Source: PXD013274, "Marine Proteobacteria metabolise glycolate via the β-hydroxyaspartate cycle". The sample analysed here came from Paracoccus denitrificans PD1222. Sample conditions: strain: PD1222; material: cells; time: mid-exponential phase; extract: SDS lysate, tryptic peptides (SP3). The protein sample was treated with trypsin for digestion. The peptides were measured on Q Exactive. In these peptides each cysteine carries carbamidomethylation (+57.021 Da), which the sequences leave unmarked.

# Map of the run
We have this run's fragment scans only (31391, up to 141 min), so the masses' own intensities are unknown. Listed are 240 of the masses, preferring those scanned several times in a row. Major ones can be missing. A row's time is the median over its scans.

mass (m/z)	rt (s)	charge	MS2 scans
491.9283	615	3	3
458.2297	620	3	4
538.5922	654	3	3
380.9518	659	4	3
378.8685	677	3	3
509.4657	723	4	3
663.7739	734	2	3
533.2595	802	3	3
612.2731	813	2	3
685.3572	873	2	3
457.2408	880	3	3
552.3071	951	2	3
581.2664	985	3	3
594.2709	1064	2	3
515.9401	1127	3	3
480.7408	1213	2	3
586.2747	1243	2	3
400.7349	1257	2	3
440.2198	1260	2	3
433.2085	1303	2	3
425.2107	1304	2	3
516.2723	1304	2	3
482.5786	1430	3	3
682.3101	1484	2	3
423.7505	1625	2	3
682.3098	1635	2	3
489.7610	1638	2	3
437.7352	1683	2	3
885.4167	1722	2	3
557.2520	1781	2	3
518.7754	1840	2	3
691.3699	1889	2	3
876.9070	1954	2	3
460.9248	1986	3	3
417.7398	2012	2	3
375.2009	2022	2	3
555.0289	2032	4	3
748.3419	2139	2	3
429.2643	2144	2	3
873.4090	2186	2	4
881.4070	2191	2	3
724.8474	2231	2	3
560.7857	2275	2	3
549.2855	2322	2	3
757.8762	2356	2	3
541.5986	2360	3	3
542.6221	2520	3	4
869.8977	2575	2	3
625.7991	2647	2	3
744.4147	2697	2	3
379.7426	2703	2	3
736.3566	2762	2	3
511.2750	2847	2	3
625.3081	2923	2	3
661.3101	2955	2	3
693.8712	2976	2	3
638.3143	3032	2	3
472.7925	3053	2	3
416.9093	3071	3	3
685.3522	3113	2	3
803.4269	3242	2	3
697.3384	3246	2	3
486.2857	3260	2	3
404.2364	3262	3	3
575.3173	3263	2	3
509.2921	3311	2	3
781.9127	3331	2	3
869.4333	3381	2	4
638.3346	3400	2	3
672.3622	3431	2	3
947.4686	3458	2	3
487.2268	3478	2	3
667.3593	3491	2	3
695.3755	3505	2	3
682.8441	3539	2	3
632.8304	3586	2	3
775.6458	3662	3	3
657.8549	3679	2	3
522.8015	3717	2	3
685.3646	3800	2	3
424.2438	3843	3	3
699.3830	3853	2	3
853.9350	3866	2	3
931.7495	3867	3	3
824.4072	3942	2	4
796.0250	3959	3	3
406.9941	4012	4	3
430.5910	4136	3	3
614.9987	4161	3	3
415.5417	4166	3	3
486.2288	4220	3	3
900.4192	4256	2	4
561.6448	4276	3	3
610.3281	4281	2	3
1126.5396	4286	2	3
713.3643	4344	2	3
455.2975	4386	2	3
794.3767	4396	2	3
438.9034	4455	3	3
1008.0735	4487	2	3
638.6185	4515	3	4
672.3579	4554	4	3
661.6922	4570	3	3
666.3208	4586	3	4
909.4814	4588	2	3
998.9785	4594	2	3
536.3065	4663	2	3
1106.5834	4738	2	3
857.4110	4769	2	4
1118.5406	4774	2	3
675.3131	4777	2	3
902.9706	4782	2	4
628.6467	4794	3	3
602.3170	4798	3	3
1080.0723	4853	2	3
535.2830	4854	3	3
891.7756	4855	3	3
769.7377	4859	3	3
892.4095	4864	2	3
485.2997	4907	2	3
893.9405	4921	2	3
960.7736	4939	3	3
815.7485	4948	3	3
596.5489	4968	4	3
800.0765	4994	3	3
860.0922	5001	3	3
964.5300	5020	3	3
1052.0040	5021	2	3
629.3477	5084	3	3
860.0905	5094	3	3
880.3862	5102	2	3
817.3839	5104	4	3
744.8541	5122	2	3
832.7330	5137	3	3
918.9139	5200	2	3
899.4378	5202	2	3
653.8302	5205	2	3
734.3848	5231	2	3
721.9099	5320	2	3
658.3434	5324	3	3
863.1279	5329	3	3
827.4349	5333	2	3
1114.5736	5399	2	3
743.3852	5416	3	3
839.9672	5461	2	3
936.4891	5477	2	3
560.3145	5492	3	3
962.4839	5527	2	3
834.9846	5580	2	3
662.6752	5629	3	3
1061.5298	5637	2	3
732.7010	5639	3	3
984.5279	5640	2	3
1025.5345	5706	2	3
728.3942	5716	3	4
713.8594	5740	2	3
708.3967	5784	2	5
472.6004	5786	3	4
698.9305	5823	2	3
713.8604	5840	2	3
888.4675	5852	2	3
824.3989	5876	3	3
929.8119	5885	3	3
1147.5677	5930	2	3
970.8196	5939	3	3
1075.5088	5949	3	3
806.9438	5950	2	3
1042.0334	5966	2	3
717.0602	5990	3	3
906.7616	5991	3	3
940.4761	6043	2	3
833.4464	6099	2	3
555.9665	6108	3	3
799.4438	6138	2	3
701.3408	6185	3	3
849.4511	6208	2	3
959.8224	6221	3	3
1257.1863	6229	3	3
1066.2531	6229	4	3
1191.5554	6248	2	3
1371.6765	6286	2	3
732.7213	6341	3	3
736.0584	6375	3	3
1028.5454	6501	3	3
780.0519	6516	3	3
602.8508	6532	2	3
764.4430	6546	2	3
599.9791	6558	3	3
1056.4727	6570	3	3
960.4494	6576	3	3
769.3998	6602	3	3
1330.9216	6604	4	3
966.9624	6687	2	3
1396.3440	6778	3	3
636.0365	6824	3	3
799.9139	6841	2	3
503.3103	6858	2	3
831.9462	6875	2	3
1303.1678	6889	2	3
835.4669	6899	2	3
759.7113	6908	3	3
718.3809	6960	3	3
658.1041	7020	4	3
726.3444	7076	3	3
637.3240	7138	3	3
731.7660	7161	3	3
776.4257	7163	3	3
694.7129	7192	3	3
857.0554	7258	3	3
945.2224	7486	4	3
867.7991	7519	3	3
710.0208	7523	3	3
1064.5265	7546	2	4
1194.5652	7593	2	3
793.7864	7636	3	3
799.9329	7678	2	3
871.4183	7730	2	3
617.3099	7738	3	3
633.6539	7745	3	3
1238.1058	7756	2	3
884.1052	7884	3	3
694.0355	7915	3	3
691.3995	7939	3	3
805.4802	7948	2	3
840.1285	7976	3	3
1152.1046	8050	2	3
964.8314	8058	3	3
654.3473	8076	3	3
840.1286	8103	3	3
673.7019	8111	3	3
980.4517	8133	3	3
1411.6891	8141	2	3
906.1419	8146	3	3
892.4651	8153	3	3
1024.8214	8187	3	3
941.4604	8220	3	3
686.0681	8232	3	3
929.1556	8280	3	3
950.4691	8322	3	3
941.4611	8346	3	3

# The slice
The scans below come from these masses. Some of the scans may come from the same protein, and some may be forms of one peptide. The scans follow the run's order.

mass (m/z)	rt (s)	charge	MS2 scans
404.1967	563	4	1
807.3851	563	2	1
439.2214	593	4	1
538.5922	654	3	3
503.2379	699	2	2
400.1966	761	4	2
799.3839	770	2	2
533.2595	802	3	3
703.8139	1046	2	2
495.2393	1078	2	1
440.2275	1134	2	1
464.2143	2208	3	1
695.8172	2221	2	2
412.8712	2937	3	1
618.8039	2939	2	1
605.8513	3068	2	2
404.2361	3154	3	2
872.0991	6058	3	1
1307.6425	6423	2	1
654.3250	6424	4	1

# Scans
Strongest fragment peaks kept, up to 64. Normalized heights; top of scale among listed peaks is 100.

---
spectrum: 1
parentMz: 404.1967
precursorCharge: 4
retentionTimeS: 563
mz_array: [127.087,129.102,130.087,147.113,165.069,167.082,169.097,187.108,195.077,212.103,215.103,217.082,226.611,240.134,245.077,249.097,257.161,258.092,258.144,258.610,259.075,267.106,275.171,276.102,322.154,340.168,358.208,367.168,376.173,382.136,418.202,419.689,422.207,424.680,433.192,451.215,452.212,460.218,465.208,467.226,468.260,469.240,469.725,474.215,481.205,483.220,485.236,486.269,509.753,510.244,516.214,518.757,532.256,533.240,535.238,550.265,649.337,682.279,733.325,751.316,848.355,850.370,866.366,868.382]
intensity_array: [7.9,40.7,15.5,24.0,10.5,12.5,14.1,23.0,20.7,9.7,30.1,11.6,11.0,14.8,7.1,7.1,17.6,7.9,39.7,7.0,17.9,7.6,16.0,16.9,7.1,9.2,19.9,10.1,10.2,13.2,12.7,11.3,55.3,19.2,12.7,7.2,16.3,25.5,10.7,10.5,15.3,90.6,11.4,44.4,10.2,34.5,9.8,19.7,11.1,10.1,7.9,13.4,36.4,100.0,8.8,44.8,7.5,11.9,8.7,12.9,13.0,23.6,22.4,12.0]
Peak identities: y1 147.113 | y2 275.171 | y3 422.207 | y4 550.265 | y5 649.337 | y12+++ 467.226 | b2 215.103 | b4 481.205 | b9++ 483.220 | y1-H2O 129.102 | y1-NH3 130.087 | y2-H2O 257.161 | y2-NH3 258.144 | y3-CH4SO 358.208 | y4-CH4SO 486.269 | y4-H2O 532.256 | y4-NH3 533.240 | b9-H2O++ 474.215 | a2 187.108 | internal DEH 382.136
Sequence: VDEHKDGPSVQM[Oxidation]QK
How sure: 0.99
Close rivals: none close
From: Small ribosomal subunit protein bS6 (rpsF, A1B0F8)

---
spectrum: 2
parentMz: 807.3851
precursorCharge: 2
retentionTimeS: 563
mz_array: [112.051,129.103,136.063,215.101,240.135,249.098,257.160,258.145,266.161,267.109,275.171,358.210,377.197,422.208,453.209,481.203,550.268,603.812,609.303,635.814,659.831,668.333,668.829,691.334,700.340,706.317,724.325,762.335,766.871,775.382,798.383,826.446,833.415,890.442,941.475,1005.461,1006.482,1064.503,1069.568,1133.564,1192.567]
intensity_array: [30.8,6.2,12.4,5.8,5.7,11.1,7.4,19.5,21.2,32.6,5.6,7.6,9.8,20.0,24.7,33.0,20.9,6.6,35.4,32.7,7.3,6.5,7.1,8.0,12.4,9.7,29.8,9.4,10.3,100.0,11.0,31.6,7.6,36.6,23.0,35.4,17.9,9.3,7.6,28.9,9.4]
The same neutral mass as scan 1, in a different charge state and at about the same time. The peaks in common include scan 1's b2, b4, y2, y3 and y4.
Peak identities: y2 275.171 | y3 422.208 | y4 550.268 | y7 833.415 | y8 890.442 | y9 1005.461 | y10 1133.564 | y11++ 635.814 | y12++ 700.340 | b2 215.101 | b4 481.203 | b5 609.303 | b6 724.325 | b10 1064.503 | b11 1192.567 | y1-H2O 129.103 | y2-H2O 257.160 | y2-NH3 258.145 | y3-CH4SO 358.210 | y8-CH4SO 826.446 | y9-CH4SO 941.475 | y10-CH4SO 1069.568 | y11-CH4SO++ 603.812 | y12-CH4SO++ 668.333 | y12-H2O++ 691.334 | b6-H2O 706.317 | a4 453.209 | parent-CH4SO++ 775.382 | parent-H2O++ 798.383 | internal EH-H2O 249.098 | internal HK 266.161 | internal EH 267.109
Sequence: VDEHKDGPSVQM[Oxidation]QK
How sure: 0.99
Close rivals: none close
From: Small ribosomal subunit protein bS6 (rpsF, A1B0F8)

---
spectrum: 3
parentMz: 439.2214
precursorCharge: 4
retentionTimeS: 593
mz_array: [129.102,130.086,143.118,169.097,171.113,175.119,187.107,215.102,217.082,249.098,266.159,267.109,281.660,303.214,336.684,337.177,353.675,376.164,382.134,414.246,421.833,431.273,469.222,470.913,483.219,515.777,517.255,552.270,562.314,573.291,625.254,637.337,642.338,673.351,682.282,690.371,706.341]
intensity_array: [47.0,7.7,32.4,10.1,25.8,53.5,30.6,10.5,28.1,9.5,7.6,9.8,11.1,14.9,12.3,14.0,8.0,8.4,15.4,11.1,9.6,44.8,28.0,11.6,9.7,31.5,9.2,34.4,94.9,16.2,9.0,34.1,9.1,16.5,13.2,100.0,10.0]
Against scan 1, this peptide measures about 140.10 Da heavier. Recurring here: scan 1's b2 and b9++. Shifted by that mass: scan 1's y3 to 562.314 (y4 here), y4 to 690.371 (y5 here).
Peak identities: y1 175.119 | y2 303.214 | y3 431.273 | y4 562.314 | y4++ 281.660 | y5 690.371 | y9++ 515.777 | y10++ 573.291 | y11++ 637.337 | y12+++ 470.913 | y14+++ 552.270 | b2 215.102 | b9++ 483.219 | y3-NH3 414.246 | y5-NH3 673.351 | y5-NH3++ 337.177 | a2 187.107 | internal EH-H2O 249.098 | internal HK 266.159 | internal EH 267.109 | internal DEH 382.134
Sequence: VDEHKDGPSVQMQKR
How sure: 0.99
Close rivals: none close
From: Small ribosomal subunit protein bS6 (rpsF, A1B0F8)

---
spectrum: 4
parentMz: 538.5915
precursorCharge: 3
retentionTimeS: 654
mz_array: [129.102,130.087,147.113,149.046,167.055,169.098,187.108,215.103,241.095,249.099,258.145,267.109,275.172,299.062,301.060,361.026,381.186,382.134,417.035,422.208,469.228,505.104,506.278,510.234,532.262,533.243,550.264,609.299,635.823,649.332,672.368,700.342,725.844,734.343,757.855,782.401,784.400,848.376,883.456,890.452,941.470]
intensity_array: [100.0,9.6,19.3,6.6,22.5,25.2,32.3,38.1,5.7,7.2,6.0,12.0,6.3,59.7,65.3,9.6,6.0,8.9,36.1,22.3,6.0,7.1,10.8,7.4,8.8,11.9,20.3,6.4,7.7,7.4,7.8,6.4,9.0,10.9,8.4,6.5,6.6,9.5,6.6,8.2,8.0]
The same neutral mass as scan 2, in a different charge state, but 2 min later. Recurring here: scan 2's b2, b5, y2, y3, y4, y8, y11++ and y12++.
Peak identities: y1 147.113 | y2 275.172 | y3 422.208 | y4 550.264 | y5 649.332 | y8 890.452 | y11++ 635.823 | y12++ 700.342 | y13++ 757.855 | b2 215.103 | b5 609.299 | b13++ 734.343 | y1-H2O 129.102 | y1-NH3 130.087 | y2-NH3 258.145 | y4-NH3 533.243 | y6-CH4SO 672.368 | y9-CH4SO 941.470 | a2 187.108 | internal DEH 382.134 | internal DEHK 510.234
Sequence: VDEHKDGPSVQM[Oxidation]QK
How sure: 0.99
Close rivals: none close
From: Small ribosomal subunit protein bS6 (rpsF, A1B0F8)

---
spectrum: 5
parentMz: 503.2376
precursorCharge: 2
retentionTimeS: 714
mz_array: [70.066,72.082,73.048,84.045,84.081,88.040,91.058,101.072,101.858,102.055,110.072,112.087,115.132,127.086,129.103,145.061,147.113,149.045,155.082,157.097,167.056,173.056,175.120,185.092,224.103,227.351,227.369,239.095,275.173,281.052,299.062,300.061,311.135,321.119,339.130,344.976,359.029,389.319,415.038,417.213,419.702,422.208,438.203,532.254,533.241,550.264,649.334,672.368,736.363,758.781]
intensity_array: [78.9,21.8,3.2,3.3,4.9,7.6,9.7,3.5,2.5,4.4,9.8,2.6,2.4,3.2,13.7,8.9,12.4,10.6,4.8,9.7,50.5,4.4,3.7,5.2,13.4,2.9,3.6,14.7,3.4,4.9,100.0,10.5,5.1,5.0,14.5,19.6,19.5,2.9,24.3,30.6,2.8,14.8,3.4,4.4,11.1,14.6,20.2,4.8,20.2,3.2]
Against scan 4, this peptide measures about 608.29 Da lighter. Shared peaks include scan 4's y1, y2, y3, y4 and y5.
Peak identities: y1 147.113 | y2 275.173 | y3 422.208 | y4 550.264 | y5 649.334 | y6 736.363 | y7++ 417.213 | b2 173.056 | y1-H2O 129.103 | y4-H2O 532.254 | y4-NH3 533.241 | y6-CH4SO 672.368 | b4-H2O 339.130 | b5-H2O 438.203 | a1 88.040 | a2 145.061 | internal GP-CO 127.086 | internal GP 155.082 | internal PS-CO 157.097 | internal PS 185.092 | immonium P 70.066 | immonium V 72.082 | immonium Q-NH3 84.045 | immonium K-NH3 84.081 | immonium Q 101.072
Sequence: DGPSVQM[Oxidation]QK
How sure: 0.99
Close rivals: none close
From: Small ribosomal subunit protein bS6 (rpsF, A1B0F8)

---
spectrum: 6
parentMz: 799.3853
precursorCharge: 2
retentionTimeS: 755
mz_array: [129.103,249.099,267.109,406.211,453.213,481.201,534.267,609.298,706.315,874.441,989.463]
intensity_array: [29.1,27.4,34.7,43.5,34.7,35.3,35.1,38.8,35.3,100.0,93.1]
Against scan 4, this peptide measures about 16.00 Da lighter. Shared peaks include scan 4's b5. Shifted by that mass: scan 4's y3 to 406.211, y4 to 534.267, y8 to 874.441.
Peak identities: y3 406.211 | y4 534.267 | y8 874.441 | y9 989.463 | b4 481.201 | b5 609.298 | y1-H2O 129.103 | b6-H2O 706.315 | internal EH-H2O 249.099 | internal EH 267.109
Sequence: VDEHKDGPSVQMQK
How sure: 0.90
Close rivals: none close
From: Small ribosomal subunit protein bS6 (rpsF, A1B0F8)

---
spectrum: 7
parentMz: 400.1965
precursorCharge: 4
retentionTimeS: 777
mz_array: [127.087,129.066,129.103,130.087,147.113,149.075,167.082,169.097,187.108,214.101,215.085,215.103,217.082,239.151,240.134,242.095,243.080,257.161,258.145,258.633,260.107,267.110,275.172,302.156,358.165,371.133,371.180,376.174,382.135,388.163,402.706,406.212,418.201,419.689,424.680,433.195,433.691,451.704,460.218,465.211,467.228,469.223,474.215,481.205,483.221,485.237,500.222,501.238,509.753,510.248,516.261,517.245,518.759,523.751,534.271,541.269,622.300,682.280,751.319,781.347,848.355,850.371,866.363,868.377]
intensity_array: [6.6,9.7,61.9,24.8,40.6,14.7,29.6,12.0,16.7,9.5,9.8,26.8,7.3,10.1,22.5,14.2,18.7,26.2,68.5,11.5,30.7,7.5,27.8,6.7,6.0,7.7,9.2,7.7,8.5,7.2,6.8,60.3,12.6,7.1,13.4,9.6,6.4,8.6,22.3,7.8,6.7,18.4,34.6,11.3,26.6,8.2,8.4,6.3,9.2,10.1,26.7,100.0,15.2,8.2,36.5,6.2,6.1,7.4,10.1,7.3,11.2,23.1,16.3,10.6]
Same neutral mass as scan 6, at another charge and at about the same time. Shared peaks include that scan's b4, y3 and y4.
Peak identities: y1 147.113 | y2 275.172 | y3 406.212 | y4 534.271 | b2 215.103 | b4 481.205 | b7 781.347 | b9++ 483.221 | y1-H2O 129.103 | y1-NH3 130.087 | y2-H2O 257.161 | y2-NH3 258.145 | y4-H2O 516.261 | y4-NH3 517.245 | b9-H2O++ 474.215 | b10-H2O++ 523.751 | a2 187.108 | internal QM 260.107 | internal EH 267.110 | internal DEH 382.135 | internal QMQ 388.163
Sequence: VDEHKDGPSVQMQK
How sure: 0.99
Close rivals: none close
From: Small ribosomal subunit protein bS6 (rpsF, A1B0F8)

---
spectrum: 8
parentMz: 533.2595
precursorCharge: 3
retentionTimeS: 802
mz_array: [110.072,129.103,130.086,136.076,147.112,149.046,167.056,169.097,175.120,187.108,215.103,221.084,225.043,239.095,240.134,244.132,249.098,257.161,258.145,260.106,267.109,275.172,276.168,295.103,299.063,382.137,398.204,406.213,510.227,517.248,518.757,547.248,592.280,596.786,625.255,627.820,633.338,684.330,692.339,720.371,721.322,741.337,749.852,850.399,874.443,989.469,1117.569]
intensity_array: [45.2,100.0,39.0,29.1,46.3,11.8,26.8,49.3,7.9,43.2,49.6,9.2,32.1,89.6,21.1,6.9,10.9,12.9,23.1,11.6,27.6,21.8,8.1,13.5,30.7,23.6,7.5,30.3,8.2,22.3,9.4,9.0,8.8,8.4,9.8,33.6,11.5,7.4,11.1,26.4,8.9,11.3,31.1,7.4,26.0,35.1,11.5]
Same neutral mass as scan 7, at another charge and at about the same time. Shared peaks include that scan's b2, y1, y2 and y3.
Peak identities: y1 147.112 | y2 275.172 | y3 406.213 | y5 633.338 | y6 720.371 | y8 874.443 | y9 989.469 | y10 1117.569 | y11++ 627.820 | y12++ 692.339 | y13++ 749.852 | b2 215.103 | b11++ 596.786 | y1-H2O 129.103 | y1-NH3 130.086 | y2-H2O 257.161 | y2-NH3 258.145 | y4-NH3 517.248 | y13-NH3++ 741.337 | b5-NH3 592.280 | a2 187.108 | internal KD 244.132 | internal EH-H2O 249.098 | internal QM 260.106 | internal EH 267.109 | internal DEH 382.137 | internal KDGP 398.204 | immonium H 110.072
Sequence: VDEHKDGPSVQMQK
How sure: 0.99
Close rivals: none close
From: Small ribosomal subunit protein bS6 (rpsF, A1B0F8)

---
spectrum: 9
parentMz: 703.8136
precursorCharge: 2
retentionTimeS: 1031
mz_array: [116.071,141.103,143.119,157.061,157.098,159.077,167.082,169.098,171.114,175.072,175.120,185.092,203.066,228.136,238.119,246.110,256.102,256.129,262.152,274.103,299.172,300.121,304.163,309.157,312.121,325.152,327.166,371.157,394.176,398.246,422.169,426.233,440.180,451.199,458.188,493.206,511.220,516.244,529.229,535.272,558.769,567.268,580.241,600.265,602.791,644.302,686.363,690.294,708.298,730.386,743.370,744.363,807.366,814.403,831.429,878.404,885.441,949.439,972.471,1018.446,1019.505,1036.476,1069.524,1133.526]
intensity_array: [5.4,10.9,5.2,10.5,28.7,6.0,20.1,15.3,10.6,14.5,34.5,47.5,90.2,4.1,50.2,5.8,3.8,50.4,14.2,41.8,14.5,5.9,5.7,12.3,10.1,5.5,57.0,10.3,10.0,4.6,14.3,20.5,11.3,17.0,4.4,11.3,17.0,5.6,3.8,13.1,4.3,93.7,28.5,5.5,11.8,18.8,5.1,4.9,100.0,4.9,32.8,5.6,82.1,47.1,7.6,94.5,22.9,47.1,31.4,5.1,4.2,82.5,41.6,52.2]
Peak identities: y1 175.120 | y2 304.163 | y3 451.199 | y4 580.241 | y5 708.298 | y6 807.366 | y7 878.404 | y8 949.439 | y9 1036.476 | y10 1133.526 | y10++ 567.268 | y11++ 602.791 | b2 203.066 | b3 274.103 | b4 371.157 | b5 458.188 | b6 529.229 | b7 600.265 | y4-CH4SO 516.244 | y5-CH4SO 644.302 | y5-H2O 690.294 | y6-CH4SO 743.370 | y7-CH4SO 814.403 | y8-CH4SO 885.441 | y9-CH4SO 972.471 | y10-CH4SO 1069.524 | y10-CH4SO++ 535.272 | b5-H2O 440.180 | b6-H2O 511.220 | a2 175.072 | a3 246.110 | internal AP-CO 141.103 | internal AV-CO 143.119 | internal PS-CO 157.098 | internal SA 159.077 | internal PS-H2O 167.082 | internal AP 169.098 | internal AV 171.114 | internal PS 185.092 | internal VQ 228.136 | internal APS-H2O 238.119 | internal APS 256.129 | internal AVQ 299.172 | internal APSA 327.166 | internal PSAAV 426.233
Sequence: SDAPSAAVQEM[Oxidation]ER
How sure: 0.99
Close rivals: none close
From: Small ribosomal subunit protein bS6 (rpsF, A1B0F8)

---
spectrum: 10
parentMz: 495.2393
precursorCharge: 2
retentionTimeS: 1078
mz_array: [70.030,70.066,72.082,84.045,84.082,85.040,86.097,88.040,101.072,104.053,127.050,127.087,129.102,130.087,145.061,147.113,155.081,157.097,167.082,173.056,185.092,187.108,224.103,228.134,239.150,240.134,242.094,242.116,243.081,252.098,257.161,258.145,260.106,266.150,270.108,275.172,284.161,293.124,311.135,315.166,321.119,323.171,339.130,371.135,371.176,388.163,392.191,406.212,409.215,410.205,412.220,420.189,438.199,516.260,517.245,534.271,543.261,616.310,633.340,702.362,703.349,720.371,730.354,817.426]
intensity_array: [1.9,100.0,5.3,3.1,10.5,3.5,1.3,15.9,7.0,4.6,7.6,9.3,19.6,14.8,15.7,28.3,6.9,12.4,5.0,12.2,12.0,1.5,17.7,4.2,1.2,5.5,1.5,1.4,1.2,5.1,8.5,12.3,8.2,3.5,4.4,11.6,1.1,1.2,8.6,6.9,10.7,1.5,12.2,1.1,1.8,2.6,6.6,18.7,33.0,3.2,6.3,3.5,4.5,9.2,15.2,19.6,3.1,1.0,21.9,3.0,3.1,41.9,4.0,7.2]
Against scan 5, the neutral mass is about 16.00 Da lighter. Shared peaks include scan 5's b2, y1 and y2. Moved by the same mass, divided by the ion's charge: scan 5's y3 to 406.212, y4 to 534.271, y5 to 633.340, y6 to 720.371, y7++ to 409.215.
Peak identities: y1 147.113 | y2 275.172 | y3 406.212 | y4 534.271 | y5 633.340 | y6 720.371 | y7 817.426 | y7++ 409.215 | b2 173.056 | b3 270.108 | y1-H2O 129.102 | y1-NH3 130.087 | y2-H2O 257.161 | y2-NH3 258.145 | y4-H2O 516.260 | y4-NH3 517.245 | y5-NH3 616.310 | y6-H2O 702.362 | y6-NH3 703.349 | b3-H2O 252.098 | b4-H2O 339.130 | b5-H2O 438.199 | a1 88.040 | a2 145.061 | a3 242.116 | internal GP-CO 127.087 | internal GP 155.081 | internal PS-CO 157.097 | internal PS-H2O 167.082 | internal PS 185.092 | internal SV 187.108 | internal VQ 228.134 | internal QM 260.106 | internal PSV-H2O 266.150 | internal PSV 284.161 | internal SVQ 315.166 | internal QMQ 388.163 | internal PSVQ 412.220 | internal PSVQM 543.261 | immonium P 70.066 | immonium V 72.082 | immonium Q-NH3 84.045 | immonium K-NH3 84.082 | immonium Q 101.072 | immonium M 104.053
Sequence: DGPSVQMQK
How sure: 0.99
Close rivals: none close
From: Small ribosomal subunit protein bS6 (rpsF, A1B0F8)

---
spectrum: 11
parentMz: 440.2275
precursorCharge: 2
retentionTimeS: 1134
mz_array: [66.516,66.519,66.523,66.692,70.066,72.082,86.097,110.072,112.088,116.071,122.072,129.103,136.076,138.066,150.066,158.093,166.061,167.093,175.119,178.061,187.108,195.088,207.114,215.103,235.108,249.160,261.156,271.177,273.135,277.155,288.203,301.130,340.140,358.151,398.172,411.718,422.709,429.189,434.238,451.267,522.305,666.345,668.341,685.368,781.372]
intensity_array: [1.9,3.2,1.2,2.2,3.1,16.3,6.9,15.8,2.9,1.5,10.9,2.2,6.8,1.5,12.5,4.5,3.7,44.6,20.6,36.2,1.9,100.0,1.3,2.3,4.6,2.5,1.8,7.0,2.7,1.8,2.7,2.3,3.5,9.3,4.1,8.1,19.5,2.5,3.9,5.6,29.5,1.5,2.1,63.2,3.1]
Peak identities: y1 175.119 | y2 288.203 | y3 451.267 | y4 522.305 | y5 685.368 | y6++ 411.718 | b2 195.088 | b3 358.151 | b4 429.189 | y1-NH3 158.093 | y2-NH3 271.177 | y3-NH3 434.238 | y5-NH3 668.341 | b3-H2O 340.140 | a2 167.093 | internal YA-CO 207.114 | internal YA 235.108 | internal YL-CO 249.160 | internal HY-CO 273.135 | internal YL 277.155 | internal HY 301.130 | internal YAY 398.172 | immonium L/I 86.097 | immonium H 110.072 | immonium R-NH3 112.088 | immonium Y 136.076
Sequence: GHYAYLR
How sure: 0.99
Close rivals: none close
From: Small ribosomal subunit protein bS6 (rpsF, A1B0F8)

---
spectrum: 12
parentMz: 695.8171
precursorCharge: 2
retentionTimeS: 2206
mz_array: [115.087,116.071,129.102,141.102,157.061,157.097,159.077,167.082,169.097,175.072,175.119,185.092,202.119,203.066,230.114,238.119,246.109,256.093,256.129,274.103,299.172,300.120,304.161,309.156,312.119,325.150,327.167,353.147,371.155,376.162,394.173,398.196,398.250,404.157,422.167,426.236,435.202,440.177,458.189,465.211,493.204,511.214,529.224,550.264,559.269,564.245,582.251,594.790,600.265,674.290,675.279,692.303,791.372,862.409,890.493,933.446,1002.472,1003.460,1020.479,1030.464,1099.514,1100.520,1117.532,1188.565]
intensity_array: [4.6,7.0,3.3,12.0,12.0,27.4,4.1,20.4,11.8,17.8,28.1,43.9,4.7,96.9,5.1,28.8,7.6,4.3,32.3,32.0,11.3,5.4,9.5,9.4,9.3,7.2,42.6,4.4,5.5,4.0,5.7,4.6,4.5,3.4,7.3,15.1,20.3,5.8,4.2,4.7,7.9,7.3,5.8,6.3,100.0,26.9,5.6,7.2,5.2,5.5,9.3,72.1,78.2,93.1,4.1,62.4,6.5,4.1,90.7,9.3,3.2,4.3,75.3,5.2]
Compared with scan 9, this peptide measures about 15.99 Da lighter. The peaks in common include scan 9's b2, b3, b4, b5, b6, b7, y1 and y2. Shifted by that mass: scan 9's y3 to 435.202, y4 to 564.245, y5 to 692.303, y6 to 791.372, y7 to 862.409.
Peak identities: y1 175.119 | y2 304.161 | y3 435.202 | y4 564.245 | y5 692.303 | y6 791.372 | y7 862.409 | y8 933.446 | y9 1020.479 | y10 1117.532 | y10++ 559.269 | y11 1188.565 | y11++ 594.790 | b2 203.066 | b3 274.103 | b4 371.155 | b5 458.189 | b6 529.224 | b7 600.265 | y5-H2O 674.290 | y5-NH3 675.279 | y9-H2O 1002.472 | y9-NH3 1003.460 | y10-H2O 1099.514 | y10-H2O++ 550.264 | b3-H2O 256.093 | b4-H2O 353.147 | b5-H2O 440.177 | b6-H2O 511.214 | b7-H2O 582.251 | a2 175.072 | a3 246.109 | internal AP-CO 141.102 | internal PS-CO 157.097 | internal SA 159.077 | internal PS-H2O 167.082 | internal AP 169.097 | internal PS 185.092 | internal SAA 230.114 | internal APS-H2O 238.119 | internal APS 256.129 | internal AVQ 299.172 | internal APSA 327.167 | internal PSAAV 426.236 | y10-H2O isotope 1100.520
Sequence: SDAPSAAVQEMER
How sure: 0.99
Close rivals: none close
From: Small ribosomal subunit protein bS6 (rpsF, A1B0F8)

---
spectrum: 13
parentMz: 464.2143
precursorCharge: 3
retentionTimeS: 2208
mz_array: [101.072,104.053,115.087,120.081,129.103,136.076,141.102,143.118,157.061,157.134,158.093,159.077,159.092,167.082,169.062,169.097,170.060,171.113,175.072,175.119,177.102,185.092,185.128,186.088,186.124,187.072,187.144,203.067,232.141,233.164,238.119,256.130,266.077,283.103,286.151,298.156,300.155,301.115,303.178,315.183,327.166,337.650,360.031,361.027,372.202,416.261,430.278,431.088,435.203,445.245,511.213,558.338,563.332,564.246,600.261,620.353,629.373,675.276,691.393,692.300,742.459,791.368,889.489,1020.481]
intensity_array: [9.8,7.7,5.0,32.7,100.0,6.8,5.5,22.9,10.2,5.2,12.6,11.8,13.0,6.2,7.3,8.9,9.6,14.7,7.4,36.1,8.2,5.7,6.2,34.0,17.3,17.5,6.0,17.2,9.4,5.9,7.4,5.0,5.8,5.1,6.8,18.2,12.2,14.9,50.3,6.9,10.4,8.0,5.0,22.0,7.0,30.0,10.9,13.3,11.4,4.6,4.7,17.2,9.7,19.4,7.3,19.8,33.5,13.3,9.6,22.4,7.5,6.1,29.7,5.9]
The same neutral mass as scan 12, at another charge and at about the same time. The peaks in common include that scan's b2, b7, y1, y3, y4, y5, y6 and y9.
Peak identities: y1 175.119 | y3 435.203 | y4 564.246 | y5 692.300 | y6 791.368 | y9 1020.481 | b2 203.067 | b7 600.261 | y1-NH3 158.093 | y2-H2O 286.151 | y5-NH3 675.276 | y5-H2O++ 337.650 | b6-H2O 511.213 | a2 175.072 | internal APS-H2O 238.119 | internal APS 256.130 | internal APSA 327.166 | immonium Q 101.072 | immonium M 104.053
Sequence: SDAPSAAVQEMER
How sure: 0.99
Close rivals: none close
From: Small ribosomal subunit protein bS6 (rpsF, A1B0F8)
Apparently also in the isolation window: GKWKPTAGFIAGR [z=3] - b2 186.124 | y2 232.141 | y3 303.178 | b3 372.202 | y4 416.261 | y5 563.332 | y6 620.353 | y7 691.393 | y9 889.489

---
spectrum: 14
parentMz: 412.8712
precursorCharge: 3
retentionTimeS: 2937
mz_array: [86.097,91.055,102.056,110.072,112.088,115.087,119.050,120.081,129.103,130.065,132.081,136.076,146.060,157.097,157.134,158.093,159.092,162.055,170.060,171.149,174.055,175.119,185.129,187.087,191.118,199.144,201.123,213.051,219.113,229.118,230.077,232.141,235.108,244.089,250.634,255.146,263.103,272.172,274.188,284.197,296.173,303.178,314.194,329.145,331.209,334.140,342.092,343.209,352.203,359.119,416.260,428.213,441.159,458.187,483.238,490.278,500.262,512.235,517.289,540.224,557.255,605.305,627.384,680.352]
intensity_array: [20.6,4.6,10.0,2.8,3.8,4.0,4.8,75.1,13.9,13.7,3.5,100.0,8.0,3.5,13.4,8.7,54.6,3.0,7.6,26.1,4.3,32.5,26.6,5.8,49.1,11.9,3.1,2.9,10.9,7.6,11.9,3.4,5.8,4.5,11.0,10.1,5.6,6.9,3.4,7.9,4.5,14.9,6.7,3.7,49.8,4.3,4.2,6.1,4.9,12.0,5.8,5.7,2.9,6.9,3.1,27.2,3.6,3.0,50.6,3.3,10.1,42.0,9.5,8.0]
Peak identities: y1 175.119 | y2 274.188 | y3 331.209 | y4 517.289 | y5 680.352 | b2 199.144 | b4 428.213 | b5 557.255 | y1-NH3 158.093 | y4-NH3 500.262 | y4-NH3++ 250.634 | a2 171.149 | internal GV-CO 129.103 | internal GV 157.097 | internal DN 230.077 | internal VDN 329.145 | internal DNE 359.119 | internal VDNE 458.187 | immonium E 102.056 | immonium R-NH3 112.088 | immonium Y 136.076 | immonium W 159.092
Sequence: VVDNEYWGVR
How sure: 0.99
Close rivals: none close
From: Small ribosomal subunit protein bS6 (rpsF, A1B0F8)

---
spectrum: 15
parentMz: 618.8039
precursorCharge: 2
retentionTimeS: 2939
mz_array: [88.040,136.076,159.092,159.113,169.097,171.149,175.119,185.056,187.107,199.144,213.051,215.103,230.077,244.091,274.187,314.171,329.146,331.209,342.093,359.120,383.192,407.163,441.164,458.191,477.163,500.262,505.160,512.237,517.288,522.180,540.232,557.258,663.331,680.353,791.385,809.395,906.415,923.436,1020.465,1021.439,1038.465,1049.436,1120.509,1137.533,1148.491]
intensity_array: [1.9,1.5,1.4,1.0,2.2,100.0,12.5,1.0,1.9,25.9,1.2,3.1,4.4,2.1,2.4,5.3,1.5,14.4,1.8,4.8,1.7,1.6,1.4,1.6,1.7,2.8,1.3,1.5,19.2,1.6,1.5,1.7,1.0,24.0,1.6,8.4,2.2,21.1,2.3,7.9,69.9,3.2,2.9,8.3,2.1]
Same neutral mass as scan 14, in a different charge state and at about the same time. Recurring here: scan 14's b2, b5, y1, y2, y3, y4 and y5.
Peak identities: y1 175.119 | y2 274.187 | y3 331.209 | y4 517.288 | y5 680.353 | y6 809.395 | y7 923.436 | y8 1038.465 | y9 1137.533 | b2 199.144 | b3 314.171 | b5 557.258 | y4-NH3 500.262 | y5-NH3 663.331 | y6-H2O 791.385 | y8-NH3 1021.439 | y9-NH3 1120.509 | b5-NH3 540.232 | a2 171.149 | internal VD-CO 187.107 | internal VD 215.103 | internal DN 230.077 | internal NE 244.091 | internal VDN 329.146 | internal DNE 359.120 | internal VDNE 458.191 | internal DNEY 522.180 | immonium D 88.040 | immonium Y 136.076 | immonium W 159.092
Sequence: VVDNEYWGVR
How sure: 0.99
Close rivals: none close
From: Small ribosomal subunit protein bS6 (rpsF, A1B0F8)

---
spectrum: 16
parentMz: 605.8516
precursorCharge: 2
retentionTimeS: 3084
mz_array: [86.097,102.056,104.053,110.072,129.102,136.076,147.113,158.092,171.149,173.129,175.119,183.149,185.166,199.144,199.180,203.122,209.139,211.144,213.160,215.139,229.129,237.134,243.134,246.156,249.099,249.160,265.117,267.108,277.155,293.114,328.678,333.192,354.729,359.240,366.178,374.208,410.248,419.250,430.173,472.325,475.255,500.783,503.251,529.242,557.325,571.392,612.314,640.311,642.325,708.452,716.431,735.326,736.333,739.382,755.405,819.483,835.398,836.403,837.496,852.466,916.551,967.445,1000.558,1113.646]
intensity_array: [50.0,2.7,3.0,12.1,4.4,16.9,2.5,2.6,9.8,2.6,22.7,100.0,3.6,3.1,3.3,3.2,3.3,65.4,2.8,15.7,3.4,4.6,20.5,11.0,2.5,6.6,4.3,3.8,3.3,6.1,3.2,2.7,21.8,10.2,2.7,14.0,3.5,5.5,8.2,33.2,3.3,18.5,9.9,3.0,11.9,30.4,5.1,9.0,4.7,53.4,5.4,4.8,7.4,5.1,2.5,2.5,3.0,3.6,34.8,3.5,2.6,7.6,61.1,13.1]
Peak identities: y1 175.119 | y2 246.156 | y3 359.240 | y4 472.325 | y5 571.392 | y6 708.452 | y6++ 354.729 | y7 837.496 | y7++ 419.250 | y8 1000.558 | y8++ 500.783 | y9 1113.646 | y9++ 557.325 | b2 211.144 | b3 374.208 | b4 503.251 | b5 640.311 | b6 739.382 | b7 852.466 | y1-NH3 158.092 | y2-NH3 229.129 | y7-H2O 819.483 | y7-H2O++ 410.248 | a2 183.149 | a4 475.255 | a5 612.314 | internal VL-CO 185.166 | internal HV-CO 209.139 | internal VL 213.160 | internal HV 237.134 | internal EH-H2O 249.099 | internal LY-CO 249.160 | internal YE-CO 265.117 | internal EH 267.108 | internal LY 277.155 | internal YE 293.114 | internal EHV 366.178 | internal YEH 430.173 | internal YEHV 529.242 | immonium L/I 86.097 | immonium E 102.056 | immonium H 110.072 | immonium Y 136.076
Sequence: PLYEHVLIAR
How sure: 0.99
Close rivals: none close
From: Small ribosomal subunit protein bS6 (rpsF, A1B0F8)

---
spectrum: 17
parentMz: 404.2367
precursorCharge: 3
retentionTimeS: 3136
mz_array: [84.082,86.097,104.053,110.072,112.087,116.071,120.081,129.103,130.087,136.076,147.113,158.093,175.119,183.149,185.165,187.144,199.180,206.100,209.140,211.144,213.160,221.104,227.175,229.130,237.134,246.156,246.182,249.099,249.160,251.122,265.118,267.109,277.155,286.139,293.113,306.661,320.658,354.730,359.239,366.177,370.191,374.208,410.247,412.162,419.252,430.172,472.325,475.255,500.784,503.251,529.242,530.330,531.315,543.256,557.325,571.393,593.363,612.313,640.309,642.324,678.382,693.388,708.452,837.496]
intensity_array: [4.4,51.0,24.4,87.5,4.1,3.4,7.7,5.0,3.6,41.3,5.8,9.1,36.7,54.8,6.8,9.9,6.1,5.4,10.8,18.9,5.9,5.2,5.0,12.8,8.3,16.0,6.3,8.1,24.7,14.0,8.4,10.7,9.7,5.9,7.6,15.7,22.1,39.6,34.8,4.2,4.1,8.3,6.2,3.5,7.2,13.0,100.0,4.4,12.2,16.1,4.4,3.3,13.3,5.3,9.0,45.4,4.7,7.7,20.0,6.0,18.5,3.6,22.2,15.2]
Same neutral mass as scan 16, at another charge. Recurring here: that scan's y4, y5, y6, y6++, y7, y7++, y8++ and y9++.
Peak identities: y1 175.119 | y2 246.156 | y3 359.239 | y4 472.325 | y5 571.393 | y6 708.452 | y6++ 354.730 | y7 837.496 | y7++ 419.252 | y8++ 500.784 | y9++ 557.325 | b2 211.144 | b3 374.208 | b4 503.251 | b5 640.309 | b5++ 320.658 | b6++ 370.191 | y1-NH3 158.093 | y2-NH3 229.130 | y7-H2O++ 410.247 | a2 183.149 | a4 475.255 | a5 612.313 | internal VL-CO 185.165 | internal LI-CO 199.180 | internal HV-CO 209.140 | internal VL 213.160 | internal LI 227.175 | internal HV 237.134 | internal EH-H2O 249.099 | internal LY-CO 249.160 | internal YE-CO 265.118 | internal EH 267.109 | internal LY 277.155 | internal YE 293.113 | internal EHV 366.177 | internal YEH-H2O 412.162 | internal YEH 430.172 | internal YEHV 529.242 | internal LYEH 543.256 | immonium L/I 86.097 | immonium H 110.072 | immonium R-NH3 112.087 | immonium Y 136.076
Sequence: PLYEHVLIAR
How sure: 0.99
Close rivals: none close
From: Small ribosomal subunit protein bS6 (rpsF, A1B0F8)

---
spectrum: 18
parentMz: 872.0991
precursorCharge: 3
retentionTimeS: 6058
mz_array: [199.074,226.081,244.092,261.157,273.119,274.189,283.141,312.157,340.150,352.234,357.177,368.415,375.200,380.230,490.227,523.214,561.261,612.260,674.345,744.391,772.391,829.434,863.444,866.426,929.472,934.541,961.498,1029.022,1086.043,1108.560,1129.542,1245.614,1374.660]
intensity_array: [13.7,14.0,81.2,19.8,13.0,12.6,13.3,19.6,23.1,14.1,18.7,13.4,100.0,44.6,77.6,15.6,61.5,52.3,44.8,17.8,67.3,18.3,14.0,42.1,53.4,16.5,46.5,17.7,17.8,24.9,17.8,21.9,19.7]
Peak identities: y3 261.157 | y4 375.200 | y5 490.227 | y6 561.261 | y7 674.345 | y10 961.498 | y11 1108.560 | y12 1245.614 | y13 1374.660 | y14++ 744.391 | y16++ 829.434 | y18++ 929.472 | y20++ 1029.022 | y21++ 1086.043 | y22++ 1129.542 | b2 244.092 | b3 357.177 | b2-H2O 226.081 | b3-NH3 340.150 | b6-NH3 612.260 | parent-NH3+++ 866.426 | internal SNA 273.119
Sequence: QDLSNAQAEGLIEHFSTVIADNGGK
How sure: 0.99
Close rivals: none close
From: Small ribosomal subunit protein bS6 (rpsF, A1B0F8)

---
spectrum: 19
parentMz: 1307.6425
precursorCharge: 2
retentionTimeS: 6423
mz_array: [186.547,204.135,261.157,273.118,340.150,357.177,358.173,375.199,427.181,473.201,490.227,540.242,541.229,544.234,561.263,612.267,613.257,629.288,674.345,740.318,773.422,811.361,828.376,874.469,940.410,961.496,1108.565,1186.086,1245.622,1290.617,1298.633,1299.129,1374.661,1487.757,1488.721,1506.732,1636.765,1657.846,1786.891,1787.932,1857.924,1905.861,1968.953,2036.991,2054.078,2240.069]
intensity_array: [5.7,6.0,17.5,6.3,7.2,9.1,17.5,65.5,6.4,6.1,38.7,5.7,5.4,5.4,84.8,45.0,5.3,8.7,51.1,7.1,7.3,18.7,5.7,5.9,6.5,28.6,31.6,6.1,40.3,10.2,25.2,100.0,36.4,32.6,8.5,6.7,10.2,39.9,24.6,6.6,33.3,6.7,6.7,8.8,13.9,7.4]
The same neutral mass as scan 18, at another charge, but 6 min later. Shared peaks include that scan's y4, y5, y6, y7, y10, y11, y12 and y13.
Peak identities: y2 204.135 | y3 261.157 | y4 375.199 | y5 490.227 | y6 561.263 | y7 674.345 | y8 773.422 | y9 874.469 | y10 961.496 | y11 1108.565 | y12 1245.622 | y13 1374.661 | y14 1487.757 | y16 1657.846 | y17 1786.891 | y18 1857.924 | y23++ 1186.086 | b3 357.177 | b6 629.288 | b8 828.376 | b14 1506.732 | b21 2240.069 | y4-NH3 358.173 | y5-NH3 473.201 | y6-NH3 544.234 | y19-NH3 1968.953 | b3-NH3 340.150 | b4-NH3 427.181 | b5-H2O 540.242 | b5-NH3 541.229 | b6-NH3 612.267 | b7-NH3 740.318 | b8-NH3 811.361 | b9-NH3 940.410 | b14-H2O 1488.721 | b15-NH3 1636.765 | b19-NH3 2036.991 | parent-H2O++ 1298.633 | parent-NH3++ 1299.129 | internal SNA 273.118
Sequence: QDLSNAQAEGLIEHFSTVIADNGGK
How sure: 0.99
Close rivals: none close
From: Small ribosomal subunit protein bS6 (rpsF, A1B0F8)

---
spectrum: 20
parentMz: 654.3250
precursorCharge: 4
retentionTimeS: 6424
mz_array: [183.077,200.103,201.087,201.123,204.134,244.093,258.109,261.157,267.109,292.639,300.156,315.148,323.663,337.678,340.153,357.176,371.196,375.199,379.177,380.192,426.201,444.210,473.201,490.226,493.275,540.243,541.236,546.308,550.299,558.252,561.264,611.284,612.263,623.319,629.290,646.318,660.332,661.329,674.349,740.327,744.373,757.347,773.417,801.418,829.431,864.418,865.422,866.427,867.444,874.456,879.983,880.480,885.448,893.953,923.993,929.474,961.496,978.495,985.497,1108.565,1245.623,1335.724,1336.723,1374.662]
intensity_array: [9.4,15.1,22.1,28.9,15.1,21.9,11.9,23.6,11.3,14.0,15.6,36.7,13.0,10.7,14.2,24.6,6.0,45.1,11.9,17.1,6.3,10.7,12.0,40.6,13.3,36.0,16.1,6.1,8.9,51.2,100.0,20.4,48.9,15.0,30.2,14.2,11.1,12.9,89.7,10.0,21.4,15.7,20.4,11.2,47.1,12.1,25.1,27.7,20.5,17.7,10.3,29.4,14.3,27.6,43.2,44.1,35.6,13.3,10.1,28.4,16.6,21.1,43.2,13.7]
Same neutral mass as scan 19, in a different charge state and at about the same time. Shared peaks include scan 19's y6, y7, y8, y9, y10, y11, y12 and y13.
Peak identities: y2 204.134 | y3 261.157 | y4 375.199 | y5 490.226 | y6 561.264 | y7 674.349 | y7++ 337.678 | y8 773.417 | y9 874.456 | y10 961.496 | y11 1108.565 | y12 1245.623 | y12++ 623.319 | y13 1374.662 | y14++ 744.373 | y16++ 829.431 | y17++ 893.953 | y18++ 929.474 | b2 244.093 | b3 357.176 | b4 444.210 | b5 558.252 | b6 629.290 | b7 757.347 | y5-NH3 473.201 | y17-NH3++ 885.448 | b3-NH3 340.153 | b4-H2O 426.201 | b5-H2O 540.243 | b6-H2O 611.284 | b6-NH3 612.263 | b7-NH3 740.327 | internal AE-H2O 183.077 | internal AQ 200.103 | internal AE 201.087 | internal LS 201.123 | internal AEG 258.109 | internal EH 267.109 | internal EGL 300.156 | internal AEGL 371.196 | internal IEH 380.192 | internal LIEH 493.275
Sequence: QDLSNAQAEGLIEHFSTVIADNGGK
How sure: 0.99
Close rivals: none close
From: Small ribosomal subunit protein bS6 (rpsF, A1B0F8)

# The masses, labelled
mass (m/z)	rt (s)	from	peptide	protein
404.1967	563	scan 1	VDEHKDGPSVQM[Oxidation]QK	rpsF
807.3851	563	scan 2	VDEHKDGPSVQM[Oxidation]QK	rpsF
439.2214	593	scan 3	VDEHKDGPSVQMQKR	rpsF
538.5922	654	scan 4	VDEHKDGPSVQM[Oxidation]QK	rpsF
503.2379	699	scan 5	DGPSVQM[Oxidation]QK	rpsF
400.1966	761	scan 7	VDEHKDGPSVQMQK	rpsF
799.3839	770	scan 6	VDEHKDGPSVQMQK	rpsF
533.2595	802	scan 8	VDEHKDGPSVQMQK	rpsF
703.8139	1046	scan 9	SDAPSAAVQEM[Oxidation]ER	rpsF
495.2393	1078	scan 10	DGPSVQMQK	rpsF
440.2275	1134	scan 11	GHYAYLR	rpsF
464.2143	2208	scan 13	SDAPSAAVQEMER	rpsF
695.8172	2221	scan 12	SDAPSAAVQEMER	rpsF
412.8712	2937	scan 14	VVDNEYWGVR	rpsF
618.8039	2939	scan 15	VVDNEYWGVR	rpsF
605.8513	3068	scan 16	PLYEHVLIAR	rpsF
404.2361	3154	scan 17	PLYEHVLIAR	rpsF
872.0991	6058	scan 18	QDLSNAQAEGLIEHFSTVIADNGGK	rpsF
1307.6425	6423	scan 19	QDLSNAQAEGLIEHFSTVIADNGGK	rpsF
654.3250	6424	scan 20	QDLSNAQAEGLIEHFSTVIADNGGK	rpsF

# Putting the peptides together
- Scans 1, 2, 3, 4, 5, 6, 7, 8, 9, 10, 11, 12, 13, 14, 15, 16, 17, 18, 19 and 20: 8 peptides of Small ribosomal subunit protein bS6 (rpsF, A1B0F8). These scans cover residues 2-46, 58-77 and 93-107 of its 131 residues.